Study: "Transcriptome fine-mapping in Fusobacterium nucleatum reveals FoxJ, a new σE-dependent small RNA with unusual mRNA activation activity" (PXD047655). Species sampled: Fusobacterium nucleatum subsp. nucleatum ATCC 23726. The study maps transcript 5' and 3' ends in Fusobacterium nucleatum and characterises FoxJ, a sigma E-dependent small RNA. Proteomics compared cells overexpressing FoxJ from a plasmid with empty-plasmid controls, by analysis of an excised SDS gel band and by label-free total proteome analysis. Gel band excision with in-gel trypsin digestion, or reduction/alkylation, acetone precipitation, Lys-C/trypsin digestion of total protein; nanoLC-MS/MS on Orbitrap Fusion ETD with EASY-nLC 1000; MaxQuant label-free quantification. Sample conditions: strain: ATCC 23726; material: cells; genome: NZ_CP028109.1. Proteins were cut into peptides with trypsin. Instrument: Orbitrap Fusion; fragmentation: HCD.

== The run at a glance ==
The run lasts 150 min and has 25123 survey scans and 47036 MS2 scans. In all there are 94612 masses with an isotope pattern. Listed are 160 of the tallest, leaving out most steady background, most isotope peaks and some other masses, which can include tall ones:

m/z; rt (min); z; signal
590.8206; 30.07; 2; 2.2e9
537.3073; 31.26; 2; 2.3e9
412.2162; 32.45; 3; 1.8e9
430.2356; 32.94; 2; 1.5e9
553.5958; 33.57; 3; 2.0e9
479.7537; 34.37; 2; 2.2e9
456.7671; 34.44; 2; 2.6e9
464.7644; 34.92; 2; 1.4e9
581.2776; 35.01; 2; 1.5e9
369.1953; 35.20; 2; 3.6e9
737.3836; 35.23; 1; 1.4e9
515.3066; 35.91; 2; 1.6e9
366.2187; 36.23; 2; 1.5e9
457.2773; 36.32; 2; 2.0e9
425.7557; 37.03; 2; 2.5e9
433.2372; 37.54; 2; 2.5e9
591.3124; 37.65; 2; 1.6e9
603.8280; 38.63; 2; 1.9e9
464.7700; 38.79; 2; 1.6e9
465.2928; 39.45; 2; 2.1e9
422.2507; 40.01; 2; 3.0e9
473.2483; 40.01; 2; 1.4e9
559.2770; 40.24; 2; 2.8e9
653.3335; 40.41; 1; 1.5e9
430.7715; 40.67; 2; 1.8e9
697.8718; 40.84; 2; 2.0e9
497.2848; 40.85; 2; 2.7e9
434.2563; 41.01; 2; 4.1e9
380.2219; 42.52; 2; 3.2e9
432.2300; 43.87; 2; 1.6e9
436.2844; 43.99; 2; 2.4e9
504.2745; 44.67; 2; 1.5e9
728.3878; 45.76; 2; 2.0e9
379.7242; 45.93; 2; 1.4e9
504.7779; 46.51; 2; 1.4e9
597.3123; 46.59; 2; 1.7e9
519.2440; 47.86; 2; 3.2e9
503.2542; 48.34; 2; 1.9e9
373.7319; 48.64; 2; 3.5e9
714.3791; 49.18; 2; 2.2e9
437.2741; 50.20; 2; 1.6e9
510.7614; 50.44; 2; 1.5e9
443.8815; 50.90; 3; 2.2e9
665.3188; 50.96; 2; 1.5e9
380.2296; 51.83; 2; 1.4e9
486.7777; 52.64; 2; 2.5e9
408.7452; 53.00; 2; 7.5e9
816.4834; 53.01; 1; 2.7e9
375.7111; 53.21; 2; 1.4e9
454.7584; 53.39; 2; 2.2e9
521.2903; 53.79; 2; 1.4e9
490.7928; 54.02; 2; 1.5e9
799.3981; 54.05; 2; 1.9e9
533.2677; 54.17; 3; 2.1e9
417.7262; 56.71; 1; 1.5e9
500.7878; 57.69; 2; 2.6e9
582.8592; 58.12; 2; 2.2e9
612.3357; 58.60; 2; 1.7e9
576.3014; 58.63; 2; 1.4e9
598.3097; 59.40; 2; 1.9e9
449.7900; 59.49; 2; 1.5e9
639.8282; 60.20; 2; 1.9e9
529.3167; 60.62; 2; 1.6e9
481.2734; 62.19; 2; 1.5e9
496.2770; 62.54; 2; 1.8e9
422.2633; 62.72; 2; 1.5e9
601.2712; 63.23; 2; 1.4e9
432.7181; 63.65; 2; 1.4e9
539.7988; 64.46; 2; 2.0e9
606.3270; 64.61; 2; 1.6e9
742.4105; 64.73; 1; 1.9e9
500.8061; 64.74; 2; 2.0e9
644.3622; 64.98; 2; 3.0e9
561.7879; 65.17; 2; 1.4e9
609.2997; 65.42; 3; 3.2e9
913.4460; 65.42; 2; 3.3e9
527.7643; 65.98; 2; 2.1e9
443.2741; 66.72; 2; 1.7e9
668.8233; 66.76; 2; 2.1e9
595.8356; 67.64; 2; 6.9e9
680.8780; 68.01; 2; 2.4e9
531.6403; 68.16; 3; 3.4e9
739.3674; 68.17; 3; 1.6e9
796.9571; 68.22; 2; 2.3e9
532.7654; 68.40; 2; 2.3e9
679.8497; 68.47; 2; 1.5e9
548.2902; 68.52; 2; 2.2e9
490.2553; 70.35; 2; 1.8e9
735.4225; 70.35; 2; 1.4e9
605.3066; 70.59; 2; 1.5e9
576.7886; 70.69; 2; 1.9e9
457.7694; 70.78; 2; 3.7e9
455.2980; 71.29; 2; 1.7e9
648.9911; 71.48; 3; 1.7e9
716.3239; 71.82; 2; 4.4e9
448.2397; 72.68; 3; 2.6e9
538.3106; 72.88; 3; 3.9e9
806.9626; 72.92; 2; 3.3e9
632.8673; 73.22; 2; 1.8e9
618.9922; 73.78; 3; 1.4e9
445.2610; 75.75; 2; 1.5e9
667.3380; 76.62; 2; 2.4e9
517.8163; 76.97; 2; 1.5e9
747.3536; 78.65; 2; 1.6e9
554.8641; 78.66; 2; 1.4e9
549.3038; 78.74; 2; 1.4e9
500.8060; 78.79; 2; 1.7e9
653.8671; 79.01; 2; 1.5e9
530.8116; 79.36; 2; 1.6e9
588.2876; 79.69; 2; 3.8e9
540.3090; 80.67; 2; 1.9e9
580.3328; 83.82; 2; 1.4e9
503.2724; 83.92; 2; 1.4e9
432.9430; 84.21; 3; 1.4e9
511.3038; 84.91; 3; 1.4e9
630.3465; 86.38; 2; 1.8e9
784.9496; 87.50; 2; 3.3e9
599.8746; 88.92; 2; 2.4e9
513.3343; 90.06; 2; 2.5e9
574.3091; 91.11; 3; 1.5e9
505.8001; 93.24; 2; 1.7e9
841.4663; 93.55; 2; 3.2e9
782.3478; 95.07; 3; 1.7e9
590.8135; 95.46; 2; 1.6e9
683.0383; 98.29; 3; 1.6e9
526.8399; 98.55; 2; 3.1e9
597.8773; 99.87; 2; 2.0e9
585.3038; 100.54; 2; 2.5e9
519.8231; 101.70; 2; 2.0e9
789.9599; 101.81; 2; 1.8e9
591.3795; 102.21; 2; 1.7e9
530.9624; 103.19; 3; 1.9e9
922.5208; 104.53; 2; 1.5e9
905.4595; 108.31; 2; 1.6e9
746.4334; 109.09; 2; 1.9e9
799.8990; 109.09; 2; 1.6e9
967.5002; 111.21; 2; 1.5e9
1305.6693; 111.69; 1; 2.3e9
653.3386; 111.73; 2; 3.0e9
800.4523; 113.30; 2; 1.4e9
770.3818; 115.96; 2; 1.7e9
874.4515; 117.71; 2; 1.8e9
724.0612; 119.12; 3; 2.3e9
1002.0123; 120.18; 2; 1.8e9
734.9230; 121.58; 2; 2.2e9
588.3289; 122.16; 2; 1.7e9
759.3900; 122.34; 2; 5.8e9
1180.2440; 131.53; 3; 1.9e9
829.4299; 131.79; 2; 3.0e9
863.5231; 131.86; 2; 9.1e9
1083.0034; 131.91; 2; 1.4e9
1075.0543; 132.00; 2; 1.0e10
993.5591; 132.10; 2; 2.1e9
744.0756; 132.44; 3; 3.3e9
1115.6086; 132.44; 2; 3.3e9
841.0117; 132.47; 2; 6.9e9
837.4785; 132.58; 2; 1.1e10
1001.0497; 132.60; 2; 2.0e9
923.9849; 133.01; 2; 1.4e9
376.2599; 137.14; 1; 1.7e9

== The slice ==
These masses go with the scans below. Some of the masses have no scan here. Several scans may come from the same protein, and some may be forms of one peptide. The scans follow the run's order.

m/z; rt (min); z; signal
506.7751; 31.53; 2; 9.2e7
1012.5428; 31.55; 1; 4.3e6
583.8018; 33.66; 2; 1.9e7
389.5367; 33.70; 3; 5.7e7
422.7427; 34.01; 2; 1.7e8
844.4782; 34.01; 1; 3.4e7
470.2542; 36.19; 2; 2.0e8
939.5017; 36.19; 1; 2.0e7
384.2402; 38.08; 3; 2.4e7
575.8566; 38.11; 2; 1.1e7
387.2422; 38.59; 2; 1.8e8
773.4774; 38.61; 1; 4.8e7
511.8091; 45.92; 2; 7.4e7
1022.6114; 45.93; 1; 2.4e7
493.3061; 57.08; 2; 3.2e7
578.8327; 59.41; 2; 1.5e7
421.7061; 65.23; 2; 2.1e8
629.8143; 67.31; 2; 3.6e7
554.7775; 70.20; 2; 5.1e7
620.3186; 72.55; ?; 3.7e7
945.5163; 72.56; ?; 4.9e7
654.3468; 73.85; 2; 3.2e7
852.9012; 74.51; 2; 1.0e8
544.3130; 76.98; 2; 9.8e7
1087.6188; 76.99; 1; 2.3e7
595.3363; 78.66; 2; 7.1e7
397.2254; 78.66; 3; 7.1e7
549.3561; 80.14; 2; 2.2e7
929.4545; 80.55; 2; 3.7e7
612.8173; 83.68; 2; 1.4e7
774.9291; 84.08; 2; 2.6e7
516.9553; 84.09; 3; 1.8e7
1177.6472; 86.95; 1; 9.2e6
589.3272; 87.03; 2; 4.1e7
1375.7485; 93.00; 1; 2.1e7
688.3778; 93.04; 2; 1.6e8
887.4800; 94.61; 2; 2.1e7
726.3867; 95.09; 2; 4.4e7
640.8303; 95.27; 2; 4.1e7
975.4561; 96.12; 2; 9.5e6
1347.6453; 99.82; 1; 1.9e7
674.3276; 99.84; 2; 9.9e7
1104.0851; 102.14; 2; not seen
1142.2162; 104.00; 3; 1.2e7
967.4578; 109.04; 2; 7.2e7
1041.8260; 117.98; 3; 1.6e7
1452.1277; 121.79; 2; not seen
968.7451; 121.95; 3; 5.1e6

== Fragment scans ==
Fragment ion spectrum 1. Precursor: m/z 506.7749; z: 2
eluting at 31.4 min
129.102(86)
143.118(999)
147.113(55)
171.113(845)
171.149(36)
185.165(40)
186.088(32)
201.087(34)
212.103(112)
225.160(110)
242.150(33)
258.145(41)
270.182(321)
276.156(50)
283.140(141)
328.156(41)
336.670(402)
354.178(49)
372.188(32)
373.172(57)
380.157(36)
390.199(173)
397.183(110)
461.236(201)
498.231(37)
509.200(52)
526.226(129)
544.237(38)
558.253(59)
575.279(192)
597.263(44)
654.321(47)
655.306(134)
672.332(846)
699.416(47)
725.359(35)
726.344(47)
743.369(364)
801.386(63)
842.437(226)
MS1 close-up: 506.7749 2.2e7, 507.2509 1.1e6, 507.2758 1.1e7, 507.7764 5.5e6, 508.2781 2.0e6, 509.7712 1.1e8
Peptide candidates: {"AVVAPNANEK": 0.99}
Peaks accounted for: 129.102 [y1-H2O], 143.118 [a2], 147.113 [y1], 171.113 [b2], 186.088 [int. NA], 212.103 [int. PN], 258.145 [y2-H2O], 270.182 [b3], 276.156 [y2], 283.140 [int. APN], 328.156 [y6-NH3^2+], 336.670 [y6^2+], 354.178 [int. APNA], 372.188 [y7^2+], 373.172 [y3-NH3], 390.199 [y3], 397.183 [int. PNAN], 461.236 [y4], 526.226 [int. PNANE], 558.253 [y5-NH3], 575.279 [y5], 654.321 [y6-H2O], 655.306 [y6-NH3], 672.332 [y6], 725.359 [y7-H2O], 726.344 [y7-NH3], 743.369 [y7], 842.437 [y8]

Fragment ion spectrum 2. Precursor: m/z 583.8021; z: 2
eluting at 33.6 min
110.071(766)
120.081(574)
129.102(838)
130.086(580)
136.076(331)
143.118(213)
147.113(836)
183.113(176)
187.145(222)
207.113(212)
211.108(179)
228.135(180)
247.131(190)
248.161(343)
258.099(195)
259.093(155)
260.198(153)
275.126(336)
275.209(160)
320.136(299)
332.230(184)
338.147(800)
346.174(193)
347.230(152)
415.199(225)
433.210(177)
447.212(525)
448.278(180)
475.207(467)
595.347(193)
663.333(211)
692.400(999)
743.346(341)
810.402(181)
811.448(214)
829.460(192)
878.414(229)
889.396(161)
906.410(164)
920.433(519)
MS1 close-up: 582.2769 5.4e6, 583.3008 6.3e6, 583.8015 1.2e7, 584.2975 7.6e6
Peptide candidates: {"AEHHPFTSIK": 0.99}
Peaks accounted for: 110.071 [imm(H)], 120.081 [imm(F)], 129.102 [y1-H2O], 130.086 [y1-NH3], 147.113 [y1], 247.131 [int. HH-CO], 260.198 [y2], 275.126 [int. HH], 320.136 [b3-H2O], 338.147 [b3], 347.230 [y3], 433.210 [int. PFTS], 447.212 [a4], 448.278 [y4], 475.207 [b4], 595.347 [y5], 692.400 [y6], 811.448 [y7-H2O], 829.460 [y7], 889.396 [b8-H2O]

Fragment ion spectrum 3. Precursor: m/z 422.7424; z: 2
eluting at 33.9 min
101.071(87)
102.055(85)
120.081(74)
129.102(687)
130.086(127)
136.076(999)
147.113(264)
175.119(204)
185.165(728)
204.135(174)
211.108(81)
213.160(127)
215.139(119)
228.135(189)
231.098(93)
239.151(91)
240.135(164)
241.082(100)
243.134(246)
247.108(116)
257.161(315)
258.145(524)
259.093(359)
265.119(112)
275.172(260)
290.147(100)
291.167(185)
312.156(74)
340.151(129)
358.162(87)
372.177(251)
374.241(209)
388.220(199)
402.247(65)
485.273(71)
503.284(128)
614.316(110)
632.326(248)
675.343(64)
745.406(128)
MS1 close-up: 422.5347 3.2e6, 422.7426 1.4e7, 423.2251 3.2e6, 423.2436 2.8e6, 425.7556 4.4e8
Peptide candidates: {"VLEEVQK": 0.99}
Peaks accounted for: 101.071 [imm(Q)], 102.055 [imm(E)], 129.102 [y1-H2O], 130.086 [y1-NH3], 147.113 [y1], 185.165 [a2], 213.160 [b2], 257.161 [y2-H2O], 258.145 [y2-NH3], 275.172 [y2], 340.151 [int. EEV-H2O], 358.162 [int. EEV], 372.177 [int. LEE], 374.241 [y3], 485.273 [y4-H2O], 503.284 [y4], 614.316 [y5-H2O], 632.326 [y5], 745.406 [y6]

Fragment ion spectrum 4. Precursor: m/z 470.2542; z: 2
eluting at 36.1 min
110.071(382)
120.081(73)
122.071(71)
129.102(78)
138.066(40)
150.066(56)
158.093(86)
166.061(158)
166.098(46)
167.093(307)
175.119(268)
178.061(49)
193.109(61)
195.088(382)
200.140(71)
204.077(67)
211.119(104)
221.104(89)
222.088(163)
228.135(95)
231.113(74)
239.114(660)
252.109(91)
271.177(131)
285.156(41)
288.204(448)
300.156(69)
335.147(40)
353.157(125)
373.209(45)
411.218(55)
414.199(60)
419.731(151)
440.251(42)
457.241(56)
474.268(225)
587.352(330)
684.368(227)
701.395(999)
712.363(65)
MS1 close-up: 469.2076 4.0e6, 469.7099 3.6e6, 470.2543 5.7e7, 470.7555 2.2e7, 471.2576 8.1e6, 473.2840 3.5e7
Peptide candidates: {"THNLGELR": 0.99}
Peaks accounted for: 110.071 [imm(H)], 158.093 [y1-NH3], 175.119 [y1], 200.140 [int. NL-CO], 211.119 [a2], 221.104 [b2-H2O], 228.135 [int. NL], 239.114 [b2], 252.109 [int. HN], 271.177 [y2-NH3], 285.156 [int. NLG], 288.204 [y2], 300.156 [int. LGE], 335.147 [b3-H2O], 353.157 [b3], 411.218 [y7-NH3^2+], 414.199 [int. NLGE], 419.731 [y7^2+], 457.241 [y4-NH3], 474.268 [y4], 587.352 [y5], 684.368 [y6-NH3], 701.395 [y6]

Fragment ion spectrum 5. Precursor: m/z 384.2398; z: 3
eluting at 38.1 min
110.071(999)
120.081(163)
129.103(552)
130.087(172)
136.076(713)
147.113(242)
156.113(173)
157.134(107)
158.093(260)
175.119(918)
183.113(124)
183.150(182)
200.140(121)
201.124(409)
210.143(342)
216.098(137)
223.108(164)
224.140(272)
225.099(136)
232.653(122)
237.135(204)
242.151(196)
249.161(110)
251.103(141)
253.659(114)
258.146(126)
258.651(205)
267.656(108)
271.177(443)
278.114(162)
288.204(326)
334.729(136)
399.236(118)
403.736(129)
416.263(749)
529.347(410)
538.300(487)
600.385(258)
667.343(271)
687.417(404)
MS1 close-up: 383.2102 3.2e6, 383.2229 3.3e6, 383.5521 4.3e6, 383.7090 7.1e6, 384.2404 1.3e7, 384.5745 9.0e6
Peptide candidates: {"KVVHSALGALR": 0.99}
Peaks accounted for: 110.071 [imm(H)], 158.093 [y1-NH3], 175.119 [y1], 224.140 [b4-NH3^2+], 225.099 [int. HS], 232.653 [b4^2+], 237.135 [int. VH], 242.151 [int. ALG], 267.656 [b5-NH3^2+], 271.177 [y2-NH3], 288.204 [y2], 399.236 [y4-NH3], 403.736 [y8-H2O^2+], 416.263 [y4], 529.347 [y5], 600.385 [y6], 687.417 [y7]

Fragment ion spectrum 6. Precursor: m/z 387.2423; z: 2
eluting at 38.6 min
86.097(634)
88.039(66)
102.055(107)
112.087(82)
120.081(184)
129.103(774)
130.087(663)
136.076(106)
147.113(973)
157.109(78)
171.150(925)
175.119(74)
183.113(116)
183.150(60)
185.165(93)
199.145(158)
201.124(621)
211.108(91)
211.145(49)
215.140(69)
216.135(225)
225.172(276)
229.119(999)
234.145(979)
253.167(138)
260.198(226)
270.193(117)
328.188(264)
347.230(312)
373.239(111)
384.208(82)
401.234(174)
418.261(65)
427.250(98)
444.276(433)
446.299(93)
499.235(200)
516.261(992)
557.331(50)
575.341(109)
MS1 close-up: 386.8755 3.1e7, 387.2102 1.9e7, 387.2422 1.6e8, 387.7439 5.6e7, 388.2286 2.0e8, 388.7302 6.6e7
Peptide candidates: {"VVEVISK": 0.99}
Peaks accounted for: 86.097 [imm(L/I)], 102.055 [imm(E)], 129.103 [y1-H2O], 130.087 [y1-NH3], 147.113 [y1], 171.150 [a2], 183.113 [int. IS-H2O], 199.145 [b2], 201.124 [int. IS], 211.108 [int. VE-H2O], 215.140 [y4-NH3^2+], 216.135 [y2-H2O], 229.119 [int. VE], 234.145 [y2], 328.188 [b3], 347.230 [y3], 446.299 [y4], 557.331 [y5-H2O], 575.341 [y5]

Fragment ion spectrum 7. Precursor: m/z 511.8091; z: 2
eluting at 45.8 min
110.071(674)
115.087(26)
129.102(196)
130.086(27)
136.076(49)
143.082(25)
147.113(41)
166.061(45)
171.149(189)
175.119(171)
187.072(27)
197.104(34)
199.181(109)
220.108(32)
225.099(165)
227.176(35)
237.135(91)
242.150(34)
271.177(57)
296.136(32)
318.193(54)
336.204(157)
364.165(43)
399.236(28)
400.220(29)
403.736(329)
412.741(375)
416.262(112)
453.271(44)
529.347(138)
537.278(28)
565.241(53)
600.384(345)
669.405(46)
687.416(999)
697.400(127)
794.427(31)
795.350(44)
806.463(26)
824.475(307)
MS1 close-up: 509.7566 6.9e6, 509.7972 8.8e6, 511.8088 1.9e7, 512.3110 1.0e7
Relative to scan 5, the neutral mass is about 128.09 Da lighter. Shared peaks include that scan's y1, y4, y5, y6 and y7.
Peptide candidates: {"VVHSALGALR": 0.99}
Peaks accounted for: 110.071 [imm(H)], 171.149 [a2], 175.119 [y1], 197.104 [int. HS-CO], 225.099 [int. HS], 237.135 [int. VH], 242.150 [int. ALG], 271.177 [y2-NH3], 296.136 [int. HSA], 318.193 [b3-H2O], 336.204 [b3], 399.236 [y4-NH3], 403.736 [y8-H2O^2+], 412.741 [y8^2+], 416.262 [y4], 453.271 [y9-H2O^2+], 529.347 [y5], 600.384 [y6], 669.405 [y7-H2O], 687.416 [y7], 806.463 [y8-H2O], 824.475 [y8]

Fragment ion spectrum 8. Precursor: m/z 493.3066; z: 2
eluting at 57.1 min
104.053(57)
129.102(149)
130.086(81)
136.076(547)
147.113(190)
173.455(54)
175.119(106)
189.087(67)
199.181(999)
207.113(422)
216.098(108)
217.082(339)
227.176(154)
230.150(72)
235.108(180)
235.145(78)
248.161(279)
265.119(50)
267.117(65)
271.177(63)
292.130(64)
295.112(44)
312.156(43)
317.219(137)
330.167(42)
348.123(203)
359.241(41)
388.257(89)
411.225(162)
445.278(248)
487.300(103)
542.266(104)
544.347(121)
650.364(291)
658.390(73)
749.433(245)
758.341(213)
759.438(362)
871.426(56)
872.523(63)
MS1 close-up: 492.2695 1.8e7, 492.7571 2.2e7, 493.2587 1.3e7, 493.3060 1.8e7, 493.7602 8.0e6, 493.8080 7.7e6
Peptide candidates: {"IITNVGAGLK": 0.99}
Peaks accounted for: 129.102 [y1-H2O], 130.086 [y1-NH3], 147.113 [y1], 199.181 [a2], 227.176 [b2], 317.219 [y3], 388.257 [y4], 445.278 [y5], 544.347 [y6], 658.390 [y7], 759.438 [y8], 872.523 [y9]
Probable second peptide in the scan: LLSEMYTK, charge 2, m/z 492.76; its peaks: 248.161 [y2], 411.225 [y3], 542.266 [y4], 758.341 [y6], 871.426 [y7]

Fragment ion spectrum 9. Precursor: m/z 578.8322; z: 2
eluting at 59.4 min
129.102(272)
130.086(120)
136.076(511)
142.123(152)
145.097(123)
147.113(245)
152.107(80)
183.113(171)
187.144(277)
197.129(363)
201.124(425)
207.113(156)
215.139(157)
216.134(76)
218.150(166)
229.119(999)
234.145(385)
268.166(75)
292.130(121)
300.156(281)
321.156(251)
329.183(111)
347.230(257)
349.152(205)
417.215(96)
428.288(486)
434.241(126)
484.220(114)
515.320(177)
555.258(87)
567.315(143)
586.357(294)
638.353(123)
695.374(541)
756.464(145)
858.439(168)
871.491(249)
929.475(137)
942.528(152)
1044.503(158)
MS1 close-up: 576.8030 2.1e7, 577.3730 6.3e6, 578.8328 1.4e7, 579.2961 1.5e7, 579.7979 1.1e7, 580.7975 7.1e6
Peptide candidates: {"LTADGIASPIAK": 0.99}
Peaks accounted for: 129.102 [y1-H2O], 130.086 [y1-NH3], 147.113 [y1], 187.144 [a2], 197.129 [b2-H2O], 201.124 [y2-NH3], 215.139 [b2], 218.150 [y2], 268.166 [b3-H2O], 329.183 [int. GIAS], 428.288 [y4], 515.320 [y5], 586.357 [y6], 756.464 [y8], 871.491 [y9], 942.528 [y10]
Probable second peptide in the scan: IDAYGAGYISK, charge 2, m/z 579.30; its peaks: 229.119 [b2], 234.145 [y2], 300.156 [b3], 347.230 [y3], 567.315 [y5], 638.353 [y6], 695.374 [y7], 858.439 [y8], 929.475 [y9], 1044.503 [y10]

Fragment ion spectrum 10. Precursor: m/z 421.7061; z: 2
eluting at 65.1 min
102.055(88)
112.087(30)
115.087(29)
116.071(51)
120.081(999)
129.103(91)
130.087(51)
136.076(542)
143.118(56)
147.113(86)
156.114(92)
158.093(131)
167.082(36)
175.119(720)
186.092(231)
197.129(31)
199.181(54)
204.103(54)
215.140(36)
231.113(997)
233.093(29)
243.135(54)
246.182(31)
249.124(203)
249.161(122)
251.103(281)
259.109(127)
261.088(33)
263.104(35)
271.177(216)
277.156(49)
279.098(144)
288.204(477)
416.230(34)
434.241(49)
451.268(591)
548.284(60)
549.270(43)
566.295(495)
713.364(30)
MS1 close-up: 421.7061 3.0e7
Peptide candidates: unassigned

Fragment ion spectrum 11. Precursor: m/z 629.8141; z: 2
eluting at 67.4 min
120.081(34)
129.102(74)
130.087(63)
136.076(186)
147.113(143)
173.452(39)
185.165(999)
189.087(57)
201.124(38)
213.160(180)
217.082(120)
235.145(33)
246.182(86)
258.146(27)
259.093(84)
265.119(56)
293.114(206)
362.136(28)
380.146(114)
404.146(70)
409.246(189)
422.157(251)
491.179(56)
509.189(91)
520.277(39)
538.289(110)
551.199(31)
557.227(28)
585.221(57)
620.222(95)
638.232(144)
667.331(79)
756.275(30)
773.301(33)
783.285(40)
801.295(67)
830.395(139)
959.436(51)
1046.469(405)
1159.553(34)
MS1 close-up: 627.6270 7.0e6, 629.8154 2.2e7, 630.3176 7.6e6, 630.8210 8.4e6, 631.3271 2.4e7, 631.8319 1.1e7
Peptide candidates: {"VISEYEEYVK": 0.99}
Peaks accounted for: 129.102 [y1-H2O], 130.087 [y1-NH3], 136.076 [imm(Y)], 147.113 [y1], 185.165 [a2], 189.087 [int. SE-CO], 201.124 [int. IS], 213.160 [b2], 217.082 [int. SE], 246.182 [y2], 259.093 [int. EE], 265.119 [int. EY-CO], 293.114 [int. EY], 362.136 [int. SEY-H2O], 380.146 [int. SEY], 404.146 [int. EYE-H2O], 409.246 [y3], 422.157 [int. EYE], 509.189 [int. SEYE], 520.277 [y4-H2O], 538.289 [y4], 551.199 [int. EYEE], 585.221 [int. YEEY], 667.331 [y5], 830.395 [y6], 959.436 [y7], 1046.469 [y8], 1159.553 [y9]

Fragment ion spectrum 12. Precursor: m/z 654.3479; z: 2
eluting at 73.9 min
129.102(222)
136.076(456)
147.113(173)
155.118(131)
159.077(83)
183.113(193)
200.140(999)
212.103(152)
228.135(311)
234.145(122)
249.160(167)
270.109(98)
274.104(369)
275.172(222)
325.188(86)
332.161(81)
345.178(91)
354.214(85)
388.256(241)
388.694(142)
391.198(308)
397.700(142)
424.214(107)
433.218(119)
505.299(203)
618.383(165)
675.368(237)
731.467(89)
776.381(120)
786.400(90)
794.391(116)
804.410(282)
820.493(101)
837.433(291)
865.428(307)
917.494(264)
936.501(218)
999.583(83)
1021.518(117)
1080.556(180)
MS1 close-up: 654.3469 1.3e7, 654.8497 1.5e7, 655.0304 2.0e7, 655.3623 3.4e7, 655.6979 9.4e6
Peptide candidates: {"NLYLEGTEIGAK": 0.99}
Peaks accounted for: 129.102 [y1-H2O], 136.076 [imm(Y)], 147.113 [y1], 159.077 [int. GT], 200.140 [a2], 228.135 [b2], 275.172 [y3], 388.256 [y4], 391.198 [b3], 675.368 [y7], 786.400 [y8-H2O], 804.410 [y8], 917.494 [y9], 1080.556 [y10]
Probable second peptide in the scan: THRPTGGSAVGPNIISALSK, charge 3, m/z 655.03; its peaks: 234.145 [y2], 505.299 [y5], 618.383 [y6], 731.467 [y7], 794.391 [b8], 865.428 [b9], 999.583 [y10], 1021.518 [b11]

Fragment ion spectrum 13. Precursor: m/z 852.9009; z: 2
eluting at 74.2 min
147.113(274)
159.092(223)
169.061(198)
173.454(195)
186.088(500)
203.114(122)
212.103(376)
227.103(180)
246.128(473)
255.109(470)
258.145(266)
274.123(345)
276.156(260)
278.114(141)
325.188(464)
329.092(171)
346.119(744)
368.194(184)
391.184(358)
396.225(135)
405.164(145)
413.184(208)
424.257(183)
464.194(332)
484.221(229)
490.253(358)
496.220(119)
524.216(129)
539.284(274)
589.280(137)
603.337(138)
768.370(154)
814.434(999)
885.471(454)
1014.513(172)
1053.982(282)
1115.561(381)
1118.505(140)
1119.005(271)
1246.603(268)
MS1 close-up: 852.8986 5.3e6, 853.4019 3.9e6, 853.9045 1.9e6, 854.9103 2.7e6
Peptide candidates: {"GQC[Carbamidomethyl]LMTEAPNIVDEK": 0.99}
Peaks accounted for: 147.113 [y1], 169.061 [b2-NH3], 186.088 [b2], 212.103 [int. PN], 246.128 [int. C[Carbamidomethyl]L-CO], 258.145 [y2-H2O], 274.123 [int. C[Carbamidomethyl]L], 276.156 [y2], 325.188 [int. PNI], 329.092 [b3-NH3], 346.119 [b3], 391.184 [y3], 396.225 [int. APNI], 405.164 [int. C[Carbamidomethyl]LM], 424.257 [int. PNIV], 490.253 [y4], 539.284 [int. PNIVD], 603.337 [y5], 814.434 [y7], 885.471 [y8], 1014.513 [y9], 1115.561 [y10], 1246.603 [y11]

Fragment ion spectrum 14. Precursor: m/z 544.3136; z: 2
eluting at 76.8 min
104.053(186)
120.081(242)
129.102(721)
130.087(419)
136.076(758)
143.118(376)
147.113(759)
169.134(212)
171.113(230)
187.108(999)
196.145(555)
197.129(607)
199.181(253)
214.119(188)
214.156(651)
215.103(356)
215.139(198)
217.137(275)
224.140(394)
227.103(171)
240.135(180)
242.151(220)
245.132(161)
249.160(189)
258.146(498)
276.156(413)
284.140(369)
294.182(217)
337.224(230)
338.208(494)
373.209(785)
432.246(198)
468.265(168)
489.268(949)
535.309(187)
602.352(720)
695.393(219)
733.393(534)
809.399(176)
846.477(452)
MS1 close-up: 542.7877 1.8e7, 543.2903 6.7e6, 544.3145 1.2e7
Peptide candidates: {"QLLMIGGVEK": 0.99}
Peaks accounted for: 104.053 [imm(M)], 129.102 [y1-H2O], 130.087 [y1-NH3], 143.118 [int. IG-CO], 147.113 [y1], 171.113 [int. IG], 214.119 [int. GGV], 214.156 [a2], 217.137 [int. LM-CO], 224.140 [b2-H2O], 242.151 [b2], 245.132 [int. LM], 258.146 [y2-H2O], 276.156 [y2], 337.224 [b3-H2O], 338.208 [b3-NH3], 432.246 [y4], 468.265 [b4-H2O], 489.268 [y5], 535.309 [precursor-H2O^2+], 602.352 [y6], 695.393 [b7-H2O], 733.393 [y7], 846.477 [y8]

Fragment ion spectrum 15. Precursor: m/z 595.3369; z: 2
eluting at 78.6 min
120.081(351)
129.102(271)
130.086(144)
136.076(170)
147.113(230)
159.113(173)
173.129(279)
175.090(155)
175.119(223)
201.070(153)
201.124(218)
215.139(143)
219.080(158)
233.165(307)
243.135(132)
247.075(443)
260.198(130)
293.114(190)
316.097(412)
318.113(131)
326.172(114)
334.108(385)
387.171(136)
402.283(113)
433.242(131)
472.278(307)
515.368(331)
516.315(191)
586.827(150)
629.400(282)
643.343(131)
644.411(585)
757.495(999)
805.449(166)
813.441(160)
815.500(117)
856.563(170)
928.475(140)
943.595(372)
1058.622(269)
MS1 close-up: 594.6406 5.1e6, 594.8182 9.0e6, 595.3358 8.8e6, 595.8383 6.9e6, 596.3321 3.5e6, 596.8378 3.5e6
Peptide candidates: {"MDSVLELVRK": 0.99}
Peaks accounted for: 129.102 [y1-H2O], 130.086 [y1-NH3], 147.113 [y1], 215.139 [int. LE-CO], 219.080 [a2], 243.135 [int. LE], 247.075 [b2], 316.097 [b3-H2O], 334.108 [b3], 402.283 [y3], 515.368 [y4], 586.827 [precursor-NH3^2+], 644.411 [y5], 757.495 [y6], 856.563 [y7], 943.595 [y8], 1058.622 [y9]

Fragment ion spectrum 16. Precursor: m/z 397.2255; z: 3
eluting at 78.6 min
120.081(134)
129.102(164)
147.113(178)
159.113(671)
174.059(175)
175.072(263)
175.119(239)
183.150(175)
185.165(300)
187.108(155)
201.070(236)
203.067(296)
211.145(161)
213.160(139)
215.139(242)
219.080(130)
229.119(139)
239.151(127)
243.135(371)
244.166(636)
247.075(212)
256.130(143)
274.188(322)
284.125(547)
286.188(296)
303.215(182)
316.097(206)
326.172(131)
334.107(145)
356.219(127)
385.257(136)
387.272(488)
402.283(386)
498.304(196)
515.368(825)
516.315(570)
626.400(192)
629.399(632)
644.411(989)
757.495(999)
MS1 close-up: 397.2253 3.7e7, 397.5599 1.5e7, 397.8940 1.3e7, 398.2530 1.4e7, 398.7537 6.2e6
The same neutral mass as scan 15, in a different charge state and at about the same time. The peaks in common include that scan's b2, b3, y1, y3, y4, y5 and y6.
Peptide candidates: {"MDSVLELVRK": 0.99}
Peaks accounted for: 129.102 [y1-H2O], 147.113 [y1], 219.080 [a2], 247.075 [b2], 286.188 [y2-NH3], 303.215 [y2], 316.097 [b3-H2O], 334.107 [b3], 356.219 [int. LEL], 385.257 [y3-NH3], 402.283 [y3], 498.304 [int. ELVR], 515.368 [y4], 626.400 [y5-H2O], 644.411 [y5], 757.495 [y6]

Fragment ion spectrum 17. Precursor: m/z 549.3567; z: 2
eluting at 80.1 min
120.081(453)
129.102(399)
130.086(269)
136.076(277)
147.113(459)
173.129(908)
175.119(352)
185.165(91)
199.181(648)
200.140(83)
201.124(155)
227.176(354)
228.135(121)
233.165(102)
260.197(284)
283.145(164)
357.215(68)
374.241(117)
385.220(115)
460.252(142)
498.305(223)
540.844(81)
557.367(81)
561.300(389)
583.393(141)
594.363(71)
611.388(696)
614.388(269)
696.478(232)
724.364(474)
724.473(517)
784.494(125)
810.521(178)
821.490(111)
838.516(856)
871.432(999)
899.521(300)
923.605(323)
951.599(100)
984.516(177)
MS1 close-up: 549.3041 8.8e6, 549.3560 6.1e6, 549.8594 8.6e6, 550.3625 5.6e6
Peptide candidates: {"RVELLLNLK": 0.99}
Peaks accounted for: 129.102 [y1-H2O], 130.086 [y1-NH3], 147.113 [y1], 260.197 [y2], 357.215 [y3-NH3], 374.241 [y3], 385.220 [b3], 498.305 [b4], 540.844 [precursor-NH3^2+], 583.393 [a5], 594.363 [b5-NH3], 611.388 [b5], 696.478 [a6], 724.473 [b6], 810.521 [a7], 821.490 [b7-NH3], 838.516 [b7], 923.605 [a8], 951.599 [b8]
Probable second peptide in the scan: ILFYTGVER, charge 2, m/z 549.30; its peaks: 175.119 [y1], 227.176 [b2], 460.252 [y4], 561.300 [y5], 724.364 [y6], 871.432 [y7], 984.516 [y8]

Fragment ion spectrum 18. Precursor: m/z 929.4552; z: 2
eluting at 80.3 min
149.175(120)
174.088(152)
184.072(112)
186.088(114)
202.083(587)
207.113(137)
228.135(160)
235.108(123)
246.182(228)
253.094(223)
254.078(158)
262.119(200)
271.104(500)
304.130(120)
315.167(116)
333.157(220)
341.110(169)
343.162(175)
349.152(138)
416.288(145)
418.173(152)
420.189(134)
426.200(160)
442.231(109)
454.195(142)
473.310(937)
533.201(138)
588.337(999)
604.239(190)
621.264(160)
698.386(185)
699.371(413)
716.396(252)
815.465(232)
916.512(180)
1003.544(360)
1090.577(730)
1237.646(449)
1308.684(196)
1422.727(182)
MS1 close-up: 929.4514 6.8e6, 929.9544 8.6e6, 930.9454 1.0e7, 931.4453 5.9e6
Peptide candidates: {"NSSFNAFSSTVQN[Deamidated]GGLVK": 0.99}
Peaks accounted for: 174.088 [a2], 184.072 [b2-H2O], 186.088 [int. NA], 202.083 [b2], 207.113 [int. SF-CO], 228.135 [int. VQ], 235.108 [int. SF], 246.182 [y2], 262.119 [int. FN], 271.104 [b3-H2O], 333.157 [int. FNA], 343.162 [int. VQN[Deamidated]], 349.152 [int. SFN], 416.288 [y4], 418.173 [b4-H2O], 420.189 [int. SFNA], 473.310 [y5], 533.201 [b5-NH3], 588.337 [y6], 604.239 [b6-NH3], 621.264 [b6], 699.371 [y7-NH3], 716.396 [y7], 815.465 [y8], 916.512 [y9], 1003.544 [y10], 1090.577 [y11], 1237.646 [y12], 1308.684 [y13], 1422.727 [y14]

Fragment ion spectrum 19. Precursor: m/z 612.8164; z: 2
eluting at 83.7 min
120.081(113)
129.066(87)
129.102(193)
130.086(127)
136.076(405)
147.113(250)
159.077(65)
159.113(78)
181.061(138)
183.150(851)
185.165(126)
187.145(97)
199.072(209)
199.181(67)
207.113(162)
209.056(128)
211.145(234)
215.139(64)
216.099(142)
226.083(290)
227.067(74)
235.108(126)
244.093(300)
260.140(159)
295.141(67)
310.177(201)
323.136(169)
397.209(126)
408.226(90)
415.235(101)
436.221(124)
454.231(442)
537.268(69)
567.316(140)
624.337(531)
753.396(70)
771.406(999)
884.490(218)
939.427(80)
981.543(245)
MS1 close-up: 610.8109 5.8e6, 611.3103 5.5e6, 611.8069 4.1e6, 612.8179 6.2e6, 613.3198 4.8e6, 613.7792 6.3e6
Peptide candidates: {"ENPIFGIGSYK": 0.99}
Peaks accounted for: 120.081 [imm(F)], 129.102 [y1-H2O], 130.086 [y1-NH3], 136.076 [imm(Y)], 147.113 [y1], 183.150 [int. PI-CO], 211.145 [int. PI], 216.099 [a2], 226.083 [b2-H2O], 227.067 [b2-NH3], 244.093 [b2], 310.177 [y2], 323.136 [b3-H2O], 397.209 [y3], 415.235 [int. PIFG], 436.221 [b4-H2O], 454.231 [b4], 567.316 [y5], 624.337 [y6], 753.396 [b7-H2O], 771.406 [b7], 884.490 [y8], 981.543 [y9]

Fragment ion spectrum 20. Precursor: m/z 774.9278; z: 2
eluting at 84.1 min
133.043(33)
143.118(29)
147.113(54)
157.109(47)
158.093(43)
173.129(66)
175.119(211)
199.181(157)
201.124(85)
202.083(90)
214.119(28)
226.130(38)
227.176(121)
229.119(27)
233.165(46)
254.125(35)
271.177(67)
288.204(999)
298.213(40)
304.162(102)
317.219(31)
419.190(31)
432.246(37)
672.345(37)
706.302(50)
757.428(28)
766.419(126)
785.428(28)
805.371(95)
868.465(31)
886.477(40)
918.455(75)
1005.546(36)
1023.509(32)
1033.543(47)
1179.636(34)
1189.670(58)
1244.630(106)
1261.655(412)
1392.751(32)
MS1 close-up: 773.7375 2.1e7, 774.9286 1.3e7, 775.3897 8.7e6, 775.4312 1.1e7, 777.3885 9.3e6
Peptide candidates: {"RNVSTNLTFIDLR": 0.99}
Peaks accounted for: 157.109 [y1-H2O], 158.093 [y1-NH3], 175.119 [y1], 201.124 [int. ID-CO], 214.119 [int. NV], 229.119 [int. ID], 254.125 [b2-NH3], 271.177 [y2-NH3], 288.204 [y2], 672.345 [b6], 757.428 [a7], 766.419 [precursor-NH3^2+], 785.428 [b7], 868.465 [b8-H2O], 886.477 [b8], 1005.546 [a9], 1033.543 [b9], 1179.636 [y10], 1244.630 [b11-NH3], 1261.655 [b11], 1392.751 [y12]

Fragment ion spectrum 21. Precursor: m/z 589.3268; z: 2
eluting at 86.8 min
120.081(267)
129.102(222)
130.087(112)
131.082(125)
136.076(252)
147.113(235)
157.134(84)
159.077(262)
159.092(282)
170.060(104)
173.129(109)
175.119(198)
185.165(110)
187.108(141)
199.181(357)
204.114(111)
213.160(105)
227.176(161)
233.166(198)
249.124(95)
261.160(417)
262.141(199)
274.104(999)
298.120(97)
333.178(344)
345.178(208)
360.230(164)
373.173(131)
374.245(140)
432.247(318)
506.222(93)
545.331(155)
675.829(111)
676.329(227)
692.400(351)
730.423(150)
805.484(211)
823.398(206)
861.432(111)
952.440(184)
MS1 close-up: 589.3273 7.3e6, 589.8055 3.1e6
Peptide candidates: {"TGDVIFIVADK": 0.99}
Peaks accounted for: 120.081 [imm(F)], 129.102 [y1-H2O], 130.087 [y1-NH3], 131.082 [a2], 147.113 [y1], 159.077 [b2], 185.165 [int. VI-CO], 213.160 [int. VI], 233.166 [int. IF-CO], 261.160 [int. IF], 262.141 [y2], 274.104 [b3], 333.178 [y3], 345.178 [a4], 360.230 [int. VIF], 373.173 [b4], 374.245 [int. IFI], 432.247 [y4], 545.331 [y5], 692.400 [y6], 805.484 [y7]

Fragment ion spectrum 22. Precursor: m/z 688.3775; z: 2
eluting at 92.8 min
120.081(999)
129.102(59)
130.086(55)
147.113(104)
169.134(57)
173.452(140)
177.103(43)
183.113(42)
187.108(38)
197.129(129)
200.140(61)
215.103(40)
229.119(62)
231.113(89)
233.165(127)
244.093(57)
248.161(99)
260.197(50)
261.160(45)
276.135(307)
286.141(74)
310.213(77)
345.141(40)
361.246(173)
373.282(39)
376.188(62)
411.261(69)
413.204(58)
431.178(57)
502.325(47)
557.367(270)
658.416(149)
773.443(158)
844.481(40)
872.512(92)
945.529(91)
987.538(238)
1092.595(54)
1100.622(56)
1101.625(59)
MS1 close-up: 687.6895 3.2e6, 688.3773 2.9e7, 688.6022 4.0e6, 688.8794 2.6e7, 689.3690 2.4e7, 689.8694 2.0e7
Peptide candidates: {"AGFLDVDTPVLTK": 0.99}
Peaks accounted for: 120.081 [imm(F)], 129.102 [y1-H2O], 130.086 [y1-NH3], 147.113 [y1], 169.134 [int. PV-CO], 187.108 [int. DV-CO], 197.129 [int. PV], 215.103 [int. DV], 229.119 [int. LD], 233.165 [int. FL-CO], 248.161 [y2], 261.160 [int. FL], 276.135 [b3], 310.213 [int. PVL], 361.246 [y3], 376.188 [int. FLD], 411.261 [int. TPVL], 413.204 [int. VDTP], 431.178 [int. DVDT], 557.367 [y5], 658.416 [y6], 773.443 [y7], 872.512 [y8], 987.538 [y9], 1100.622 [y10], 1101.625 [y10 iso1]
Probable second peptide in the scan: GDIFTNEVEIIK, charge 2, m/z 689.37; its peaks: 260.197 [y2], 286.141 [b3], 373.282 [y3], 502.325 [y4], 844.481 [y7], 945.529 [y8], 1092.595 [y9]

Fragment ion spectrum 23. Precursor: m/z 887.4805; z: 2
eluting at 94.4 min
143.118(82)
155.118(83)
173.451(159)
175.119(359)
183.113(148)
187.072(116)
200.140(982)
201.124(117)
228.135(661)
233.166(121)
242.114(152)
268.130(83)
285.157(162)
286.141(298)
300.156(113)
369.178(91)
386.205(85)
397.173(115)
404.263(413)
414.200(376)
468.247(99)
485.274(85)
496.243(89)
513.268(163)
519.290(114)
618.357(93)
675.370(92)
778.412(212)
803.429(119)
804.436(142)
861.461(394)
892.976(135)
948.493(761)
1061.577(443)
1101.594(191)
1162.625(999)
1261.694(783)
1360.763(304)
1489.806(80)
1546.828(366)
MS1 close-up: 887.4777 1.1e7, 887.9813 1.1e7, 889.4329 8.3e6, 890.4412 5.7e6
Peptide candidates: {"NIGEVVTLSGWVDTKR": 0.99}
Peaks accounted for: 175.119 [y1], 183.113 [int. VT-H2O], 187.072 [int. GE], 200.140 [a2], 201.124 [int. VT], 228.135 [b2], 268.130 [b3-NH3], 285.157 [b3], 286.141 [int. GEV], 300.156 [int. IGE], 386.205 [a4], 397.173 [b4-NH3], 404.263 [y3], 414.200 [b4], 485.274 [a5], 496.243 [b5-NH3], 513.268 [b5], 519.290 [y4], 618.357 [y5], 804.436 [y6], 861.461 [y7], 948.493 [y8], 1061.577 [y9], 1162.625 [y10], 1261.694 [y11], 1360.763 [y12], 1489.806 [y13], 1546.828 [y14]

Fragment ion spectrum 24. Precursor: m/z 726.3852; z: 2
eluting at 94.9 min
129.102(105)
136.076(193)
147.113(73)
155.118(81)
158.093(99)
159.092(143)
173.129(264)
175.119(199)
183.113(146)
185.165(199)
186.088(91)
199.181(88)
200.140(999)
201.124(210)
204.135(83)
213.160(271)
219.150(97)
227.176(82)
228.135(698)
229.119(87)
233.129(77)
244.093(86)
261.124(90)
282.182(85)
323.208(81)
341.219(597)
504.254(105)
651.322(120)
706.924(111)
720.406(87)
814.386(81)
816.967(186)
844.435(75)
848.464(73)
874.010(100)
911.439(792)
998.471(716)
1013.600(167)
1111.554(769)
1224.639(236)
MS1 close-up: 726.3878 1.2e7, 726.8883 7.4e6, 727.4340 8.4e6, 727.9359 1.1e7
Peptide candidates: {"NLILSPYFSAGNR": 0.99}
Peaks accounted for: 136.076 [imm(Y)], 158.093 [y1-NH3], 173.129 [int. LS-CO], 175.119 [y1], 183.113 [int. LS-H2O], 199.181 [int. LI-CO], 200.140 [a2], 201.124 [int. LS], 227.176 [int. LI], 228.135 [b2], 233.129 [int. PY-CO], 261.124 [int. PY], 323.208 [b3-H2O], 341.219 [b3], 504.254 [y5], 651.322 [y6], 814.386 [y7], 911.439 [y8], 998.471 [y9], 1111.554 [y10], 1224.639 [y11]

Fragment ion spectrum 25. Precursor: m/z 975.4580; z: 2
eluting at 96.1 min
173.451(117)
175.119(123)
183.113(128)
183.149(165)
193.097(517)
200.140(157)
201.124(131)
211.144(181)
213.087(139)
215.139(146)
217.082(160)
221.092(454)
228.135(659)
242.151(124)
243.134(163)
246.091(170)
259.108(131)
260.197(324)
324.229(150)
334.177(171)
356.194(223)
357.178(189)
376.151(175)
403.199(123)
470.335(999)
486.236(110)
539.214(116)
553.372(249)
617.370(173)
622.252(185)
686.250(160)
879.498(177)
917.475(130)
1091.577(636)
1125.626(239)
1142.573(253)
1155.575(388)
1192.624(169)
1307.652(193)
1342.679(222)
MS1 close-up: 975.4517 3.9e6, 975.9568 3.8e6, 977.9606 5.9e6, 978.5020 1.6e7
Peptide candidates: {"GYLNMDTPDYYM[Oxidation]PILK": 0.90}
Peaks accounted for: 193.097 [a2], 221.092 [b2], 260.197 [y2], 324.229 [int. PIL], 334.177 [b3], 376.151 [int. PDY], 470.335 [y4], 539.214 [int. PDYY], 553.372 [y5-CH4SO], 617.370 [y5], 686.250 [int. PDYYM[Oxidation]], 879.498 [y7-CH4SO], 1091.577 [y9-CH4SO], 1155.575 [y9], 1192.624 [y10-CH4SO], 1307.652 [y11-CH4SO]

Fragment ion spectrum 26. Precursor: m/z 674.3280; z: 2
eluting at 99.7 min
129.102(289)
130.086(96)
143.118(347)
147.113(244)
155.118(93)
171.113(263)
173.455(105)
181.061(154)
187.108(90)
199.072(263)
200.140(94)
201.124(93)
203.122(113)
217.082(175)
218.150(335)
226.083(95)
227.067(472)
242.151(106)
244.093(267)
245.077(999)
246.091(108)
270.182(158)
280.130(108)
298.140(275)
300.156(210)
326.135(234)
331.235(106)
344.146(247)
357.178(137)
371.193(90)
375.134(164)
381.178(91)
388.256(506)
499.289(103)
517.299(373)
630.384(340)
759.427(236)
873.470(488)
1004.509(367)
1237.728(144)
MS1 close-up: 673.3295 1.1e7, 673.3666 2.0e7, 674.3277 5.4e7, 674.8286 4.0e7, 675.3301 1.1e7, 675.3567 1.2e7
Peptide candidates: {"EDVMNEIEGLAK": 0.99}
Peaks accounted for: 129.102 [y1-H2O], 130.086 [y1-NH3], 143.118 [int. GL-CO], 147.113 [y1], 171.113 [int. GL], 200.140 [y2-H2O], 201.124 [y2-NH3], 217.082 [a2], 218.150 [y2], 226.083 [int. NE-H2O], 227.067 [b2-H2O], 242.151 [int. GLA], 244.093 [int. NE], 245.077 [b2], 246.091 [int. MN], 300.156 [int. IEG], 326.135 [b3-H2O], 331.235 [y3], 344.146 [b3], 357.178 [int. NEI], 371.193 [int. EGLA], 375.134 [int. MNE], 388.256 [y4], 499.289 [y5-H2O], 517.299 [y5], 630.384 [y6], 759.427 [y7], 873.470 [y8], 1004.509 [y9]

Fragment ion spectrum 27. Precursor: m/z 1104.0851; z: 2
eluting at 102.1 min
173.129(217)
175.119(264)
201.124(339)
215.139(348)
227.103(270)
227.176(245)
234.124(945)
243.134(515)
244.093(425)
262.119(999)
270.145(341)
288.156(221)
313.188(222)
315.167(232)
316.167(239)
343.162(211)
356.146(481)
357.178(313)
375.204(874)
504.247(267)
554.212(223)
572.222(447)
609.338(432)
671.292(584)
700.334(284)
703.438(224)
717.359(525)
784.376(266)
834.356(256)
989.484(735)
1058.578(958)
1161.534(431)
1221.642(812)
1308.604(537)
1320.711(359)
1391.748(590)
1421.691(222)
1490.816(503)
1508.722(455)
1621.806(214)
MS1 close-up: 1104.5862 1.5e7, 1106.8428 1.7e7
Peptide candidates: {"NFIENVVAVYPEESEVLKK": 0.99}
Peaks accounted for: 215.139 [int. IE-CO], 227.103 [int. PE], 234.124 [a2], 243.134 [int. IE], 244.093 [int. EN], 262.119 [b2], 313.188 [int. NVV], 343.162 [int. ENV], 356.146 [int. PEE], 357.178 [int. IEN], 375.204 [b3], 504.247 [b4], 572.222 [int. PEESE], 671.292 [int. PEESEV], 700.334 [b6-NH3], 703.438 [y6], 717.359 [b6], 1058.578 [y9], 1221.642 [y10], 1320.711 [y11], 1391.748 [y12], 1490.816 [y13]

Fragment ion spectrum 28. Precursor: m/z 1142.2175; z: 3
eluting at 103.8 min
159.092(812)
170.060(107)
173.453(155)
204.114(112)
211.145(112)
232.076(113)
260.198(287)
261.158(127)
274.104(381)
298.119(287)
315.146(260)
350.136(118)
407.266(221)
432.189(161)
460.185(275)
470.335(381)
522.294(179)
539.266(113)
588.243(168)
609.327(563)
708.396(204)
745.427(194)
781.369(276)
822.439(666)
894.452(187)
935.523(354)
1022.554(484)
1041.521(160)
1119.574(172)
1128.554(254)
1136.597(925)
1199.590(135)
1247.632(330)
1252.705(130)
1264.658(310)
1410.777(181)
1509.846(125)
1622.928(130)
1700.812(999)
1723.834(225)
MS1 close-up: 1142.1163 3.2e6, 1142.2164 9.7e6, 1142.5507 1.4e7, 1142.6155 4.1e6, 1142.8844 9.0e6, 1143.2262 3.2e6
Peptide candidates: no peptide assigned
Several fragments fit a peptide of similar m/z: AC[Carbamidomethyl]ATTGVIVSAHTSLGTWPILK, charge 2, m/z 1142.11; its peaks: 232.076 [b2], 260.198 [y2], 470.335 [y4], 1252.705 [y11], 1410.777 [y13], 1509.846 [y14], 1622.928 [y15]

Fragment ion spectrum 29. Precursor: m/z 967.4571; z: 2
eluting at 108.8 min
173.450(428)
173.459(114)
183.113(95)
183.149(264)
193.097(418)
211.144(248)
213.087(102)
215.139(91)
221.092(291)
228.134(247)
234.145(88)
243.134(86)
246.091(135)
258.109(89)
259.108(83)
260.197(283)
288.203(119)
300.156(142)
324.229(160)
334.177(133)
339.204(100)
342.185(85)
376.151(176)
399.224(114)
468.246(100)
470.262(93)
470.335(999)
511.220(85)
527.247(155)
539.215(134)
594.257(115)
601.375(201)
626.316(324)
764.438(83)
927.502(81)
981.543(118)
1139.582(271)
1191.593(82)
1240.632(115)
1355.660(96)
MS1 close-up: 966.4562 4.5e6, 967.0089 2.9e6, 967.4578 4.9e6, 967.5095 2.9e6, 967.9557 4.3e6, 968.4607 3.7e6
Against scan 25, this peptide measures about 16.00 Da lighter. The peaks in common include scan 25's b2, b3, y2 and y4. Moved by the same mass: that scan's y5 to 601.375, y9 to 1139.582.
Peptide candidates: {"GYLNMDTPDYYMPILK": 0.99}
Peaks accounted for: 183.149 [int. PI-CO], 193.097 [a2], 211.144 [int. PI], 213.087 [int. PD], 221.092 [b2], 228.134 [int. LN], 246.091 [int. NM], 260.197 [y2], 324.229 [int. PIL], 334.177 [b3], 342.185 [int. MPI], 376.151 [int. PDY], 470.335 [y4], 539.215 [int. PDYY], 601.375 [y5], 764.438 [y6], 927.502 [y7], 1139.582 [y9], 1240.632 [y10], 1355.660 [y11]

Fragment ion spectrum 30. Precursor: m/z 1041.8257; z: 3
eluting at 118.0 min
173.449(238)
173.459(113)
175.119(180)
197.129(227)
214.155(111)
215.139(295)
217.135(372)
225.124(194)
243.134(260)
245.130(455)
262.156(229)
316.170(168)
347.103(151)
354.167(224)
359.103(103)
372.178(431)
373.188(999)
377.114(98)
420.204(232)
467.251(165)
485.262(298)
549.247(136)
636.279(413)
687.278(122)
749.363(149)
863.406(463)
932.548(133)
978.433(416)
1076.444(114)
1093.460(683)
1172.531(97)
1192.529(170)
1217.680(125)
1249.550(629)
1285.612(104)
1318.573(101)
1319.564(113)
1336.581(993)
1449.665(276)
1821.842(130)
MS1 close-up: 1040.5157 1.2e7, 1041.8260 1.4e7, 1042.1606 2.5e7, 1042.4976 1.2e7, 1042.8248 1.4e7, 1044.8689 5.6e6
Peptide candidates: {"EIEILNTC[Carbamidomethyl]DTLPFQISGVDDNLSENMR": 0.99}
Peaks accounted for: 175.119 [y1], 215.139 [a2], 217.135 [int. PF-CO], 225.124 [b2-H2O], 243.134 [b2], 245.130 [int. PF], 354.167 [b3-H2O], 359.103 [int. TC[Carbamidomethyl]D-H2O], 372.178 [b3], 373.188 [int. PFQ], 377.114 [int. TC[Carbamidomethyl]D], 420.204 [y3], 467.251 [b4-H2O], 485.262 [b4], 549.247 [y4], 636.279 [y5], 749.363 [y6], 863.406 [y7], 978.433 [y8], 1093.460 [y9], 1192.529 [y10], 1249.550 [y11], 1285.612 [b11-NH3], 1318.573 [y12-H2O], 1319.564 [y12-NH3], 1336.581 [y12], 1449.665 [y13], 1821.842 [y16]

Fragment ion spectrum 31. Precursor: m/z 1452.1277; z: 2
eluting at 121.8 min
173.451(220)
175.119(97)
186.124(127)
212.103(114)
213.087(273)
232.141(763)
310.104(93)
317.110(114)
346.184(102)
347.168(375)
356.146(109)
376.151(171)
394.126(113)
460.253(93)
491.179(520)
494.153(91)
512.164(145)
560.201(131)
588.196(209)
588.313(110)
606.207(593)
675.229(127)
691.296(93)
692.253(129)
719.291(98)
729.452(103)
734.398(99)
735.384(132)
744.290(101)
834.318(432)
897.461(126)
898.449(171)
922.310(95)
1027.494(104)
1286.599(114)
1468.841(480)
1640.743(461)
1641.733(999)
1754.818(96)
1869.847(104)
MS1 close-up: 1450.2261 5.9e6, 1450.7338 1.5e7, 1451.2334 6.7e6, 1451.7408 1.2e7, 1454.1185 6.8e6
Peptide candidates: {"SDNPDYDDIDIPEEMQEYFQINGR": 0.90}
Peaks accounted for: 175.119 [y1], 232.141 [y2], 317.110 [b3], 346.184 [y3], 356.146 [int. PEE], 376.151 [int. PDY], 394.126 [int. DYD], 491.179 [int. PDYD], 512.164 [b5-NH3], 606.207 [int. PDYDD], 675.229 [b6-NH3], 692.253 [b6], 719.291 [int. PDYDDI], 734.398 [y6], 744.290 [int. PEEMQE], 897.461 [y7], 922.310 [b8], 1640.743 [y13]

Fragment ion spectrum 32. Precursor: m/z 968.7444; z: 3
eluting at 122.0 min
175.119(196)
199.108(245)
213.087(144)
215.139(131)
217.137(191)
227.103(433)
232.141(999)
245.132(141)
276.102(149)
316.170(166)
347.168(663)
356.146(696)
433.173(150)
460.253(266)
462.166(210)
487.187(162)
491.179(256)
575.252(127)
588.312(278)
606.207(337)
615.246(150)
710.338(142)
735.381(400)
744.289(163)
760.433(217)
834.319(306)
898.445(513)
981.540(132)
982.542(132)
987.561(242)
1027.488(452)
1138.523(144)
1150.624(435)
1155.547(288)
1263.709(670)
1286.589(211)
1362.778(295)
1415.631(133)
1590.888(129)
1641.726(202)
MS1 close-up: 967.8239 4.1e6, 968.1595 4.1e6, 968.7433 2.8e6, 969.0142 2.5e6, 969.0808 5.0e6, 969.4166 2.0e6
Against scan 31, the neutral mass is about 0.97 Da heavier. Shared peaks include scan 31's y1 and y2. Moved by the same mass: scan 31's y6 to 735.381, y7 to 898.445, y13 to 1641.726.
Peptide candidates: {"SDNPDYDDIDIPEEMQEYFQIN[Deamidated]GR": 0.99}
Peaks accounted for: 175.119 [y1], 199.108 [int. PE-CO], 213.087 [int. PD], 227.103 [int. PE], 232.141 [y2], 347.168 [y3], 356.146 [int. PEE], 460.253 [y4], 487.187 [int. PEEM], 491.179 [int. PDYD], 588.312 [y5], 606.207 [int. PDYDD], 615.246 [int. PEEMQ], 735.381 [y6], 744.289 [int. PEEMQE], 898.445 [y7], 1027.488 [y8], 1138.523 [y9-NH3], 1155.547 [y9], 1286.589 [y10], 1415.631 [y11], 1641.726 [y13]

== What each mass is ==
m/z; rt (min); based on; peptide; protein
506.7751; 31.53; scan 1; AVVAPNANEK; aspS
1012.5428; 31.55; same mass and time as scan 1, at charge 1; AVVAPNANEK; aspS
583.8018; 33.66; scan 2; AEHHPFTSIK; aspS
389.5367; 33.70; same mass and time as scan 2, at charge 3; AEHHPFTSIK; aspS
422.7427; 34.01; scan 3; VLEEVQK; aspS
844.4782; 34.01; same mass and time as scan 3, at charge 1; VLEEVQK; aspS
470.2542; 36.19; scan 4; THNLGELR; aspS
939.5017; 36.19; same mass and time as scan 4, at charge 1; THNLGELR; aspS
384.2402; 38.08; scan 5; KVVHSALGALR; aspS
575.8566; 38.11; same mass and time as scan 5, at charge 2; KVVHSALGALR; aspS
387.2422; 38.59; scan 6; VVEVISK; Peptidase S24-like protein (D5RB82)
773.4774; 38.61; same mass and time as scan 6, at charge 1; VVEVISK; Peptidase S24-like protein (D5RB82)
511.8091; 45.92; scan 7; VVHSALGALR; aspS
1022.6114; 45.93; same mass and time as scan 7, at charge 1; VVHSALGALR; aspS
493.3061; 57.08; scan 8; IITNVGAGLK; Outer membrane insertion signal domain protein (D5RBV5)
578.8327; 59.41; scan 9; LTADGIASPIAK; aspS
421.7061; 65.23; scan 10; not assigned; -
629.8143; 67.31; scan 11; VISEYEEYVK; aspS
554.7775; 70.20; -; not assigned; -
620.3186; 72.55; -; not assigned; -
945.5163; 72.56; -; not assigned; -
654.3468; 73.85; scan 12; NLYLEGTEIGAK; Outer membrane insertion signal domain protein (D5RBV5)
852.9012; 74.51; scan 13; GQC[Carbamidomethyl]LMTEAPNIVDEK; a variant or close relative of aspS
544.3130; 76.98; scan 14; QLLMIGGVEK; aspS
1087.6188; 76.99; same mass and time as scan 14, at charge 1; QLLMIGGVEK; aspS
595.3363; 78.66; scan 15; MDSVLELVRK; tmaR
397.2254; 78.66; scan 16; MDSVLELVRK; tmaR
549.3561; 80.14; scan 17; RVELLLNLK; tmaR
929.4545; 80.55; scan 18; NSSFNAFSSTVQN[Deamidated]GGLVK; aspS
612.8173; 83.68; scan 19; ENPIFGIGSYK; waaL
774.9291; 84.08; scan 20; RNVSTNLTFIDLR; aspS
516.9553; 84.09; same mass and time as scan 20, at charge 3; RNVSTNLTFIDLR; aspS
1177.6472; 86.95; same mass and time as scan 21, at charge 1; TGDVIFIVADK; aspS
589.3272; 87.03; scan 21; TGDVIFIVADK; aspS
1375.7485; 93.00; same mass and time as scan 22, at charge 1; AGFLDVDTPVLTK; aspS
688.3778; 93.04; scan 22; AGFLDVDTPVLTK; aspS
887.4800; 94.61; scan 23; NIGEVVTLSGWVDTKR; aspS
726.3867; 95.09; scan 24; NLILSPYFSAGNR; Outer membrane insertion signal domain protein (D5RBV5)
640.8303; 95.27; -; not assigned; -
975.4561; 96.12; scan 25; GYLNMDTPDYYM[Oxidation]PILK; Peptidase S24-like protein (D5RB82)
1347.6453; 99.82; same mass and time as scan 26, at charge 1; EDVMNEIEGLAK; aspS
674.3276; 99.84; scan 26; EDVMNEIEGLAK; aspS
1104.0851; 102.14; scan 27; NFIENVVAVYPEESEVLKK; Peptidase S24-like protein (D5RB82)
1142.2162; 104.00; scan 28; not assigned; -
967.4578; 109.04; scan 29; GYLNMDTPDYYMPILK; Peptidase S24-like protein (D5RB82)
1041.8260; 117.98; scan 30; EIEILNTC[Carbamidomethyl]DTLPFQISGVDDNLSENMR; a variant or close relative of aspS
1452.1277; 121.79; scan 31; SDNPDYDDIDIPEEMQEYFQINGR; Peptidase S24-like protein (D5RB82)
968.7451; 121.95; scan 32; SDNPDYDDIDIPEEMQEYFQIN[Deamidated]GR; Peptidase S24-like protein (D5RB82)

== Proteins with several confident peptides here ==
- Scans 1, 2, 3, 4, 5, 7, 9, 11, 13, 14, 18, 20, 21, 22, 23, 26 and 30: 17 peptides of Aspartate--tRNA ligase (aspS, Q8RGJ4) or of its close relatives.
- Scans 6, 25, 27, 29, 31 and 32: 4 peptides of Peptidase S24-like protein (HMPREF0397_0467, D5RB82). These scans cover residues 45-63, 102-117 and 185-215 of its 219 residues.
- Scans 8, 12 and 24: 3 peptides of Outer membrane insertion signal domain protein (HMPREF0397_0690, D5RBV5). These scans cover residues 55-66, 122-134 and 234-243 of its 246 residues.
- Scans 15, 16 and 17: 2 peptides of Pole-localizer protein TmaR (tmaR, Q8RG97). These scans cover residues 1-10 and 34-42 of its 98 residues.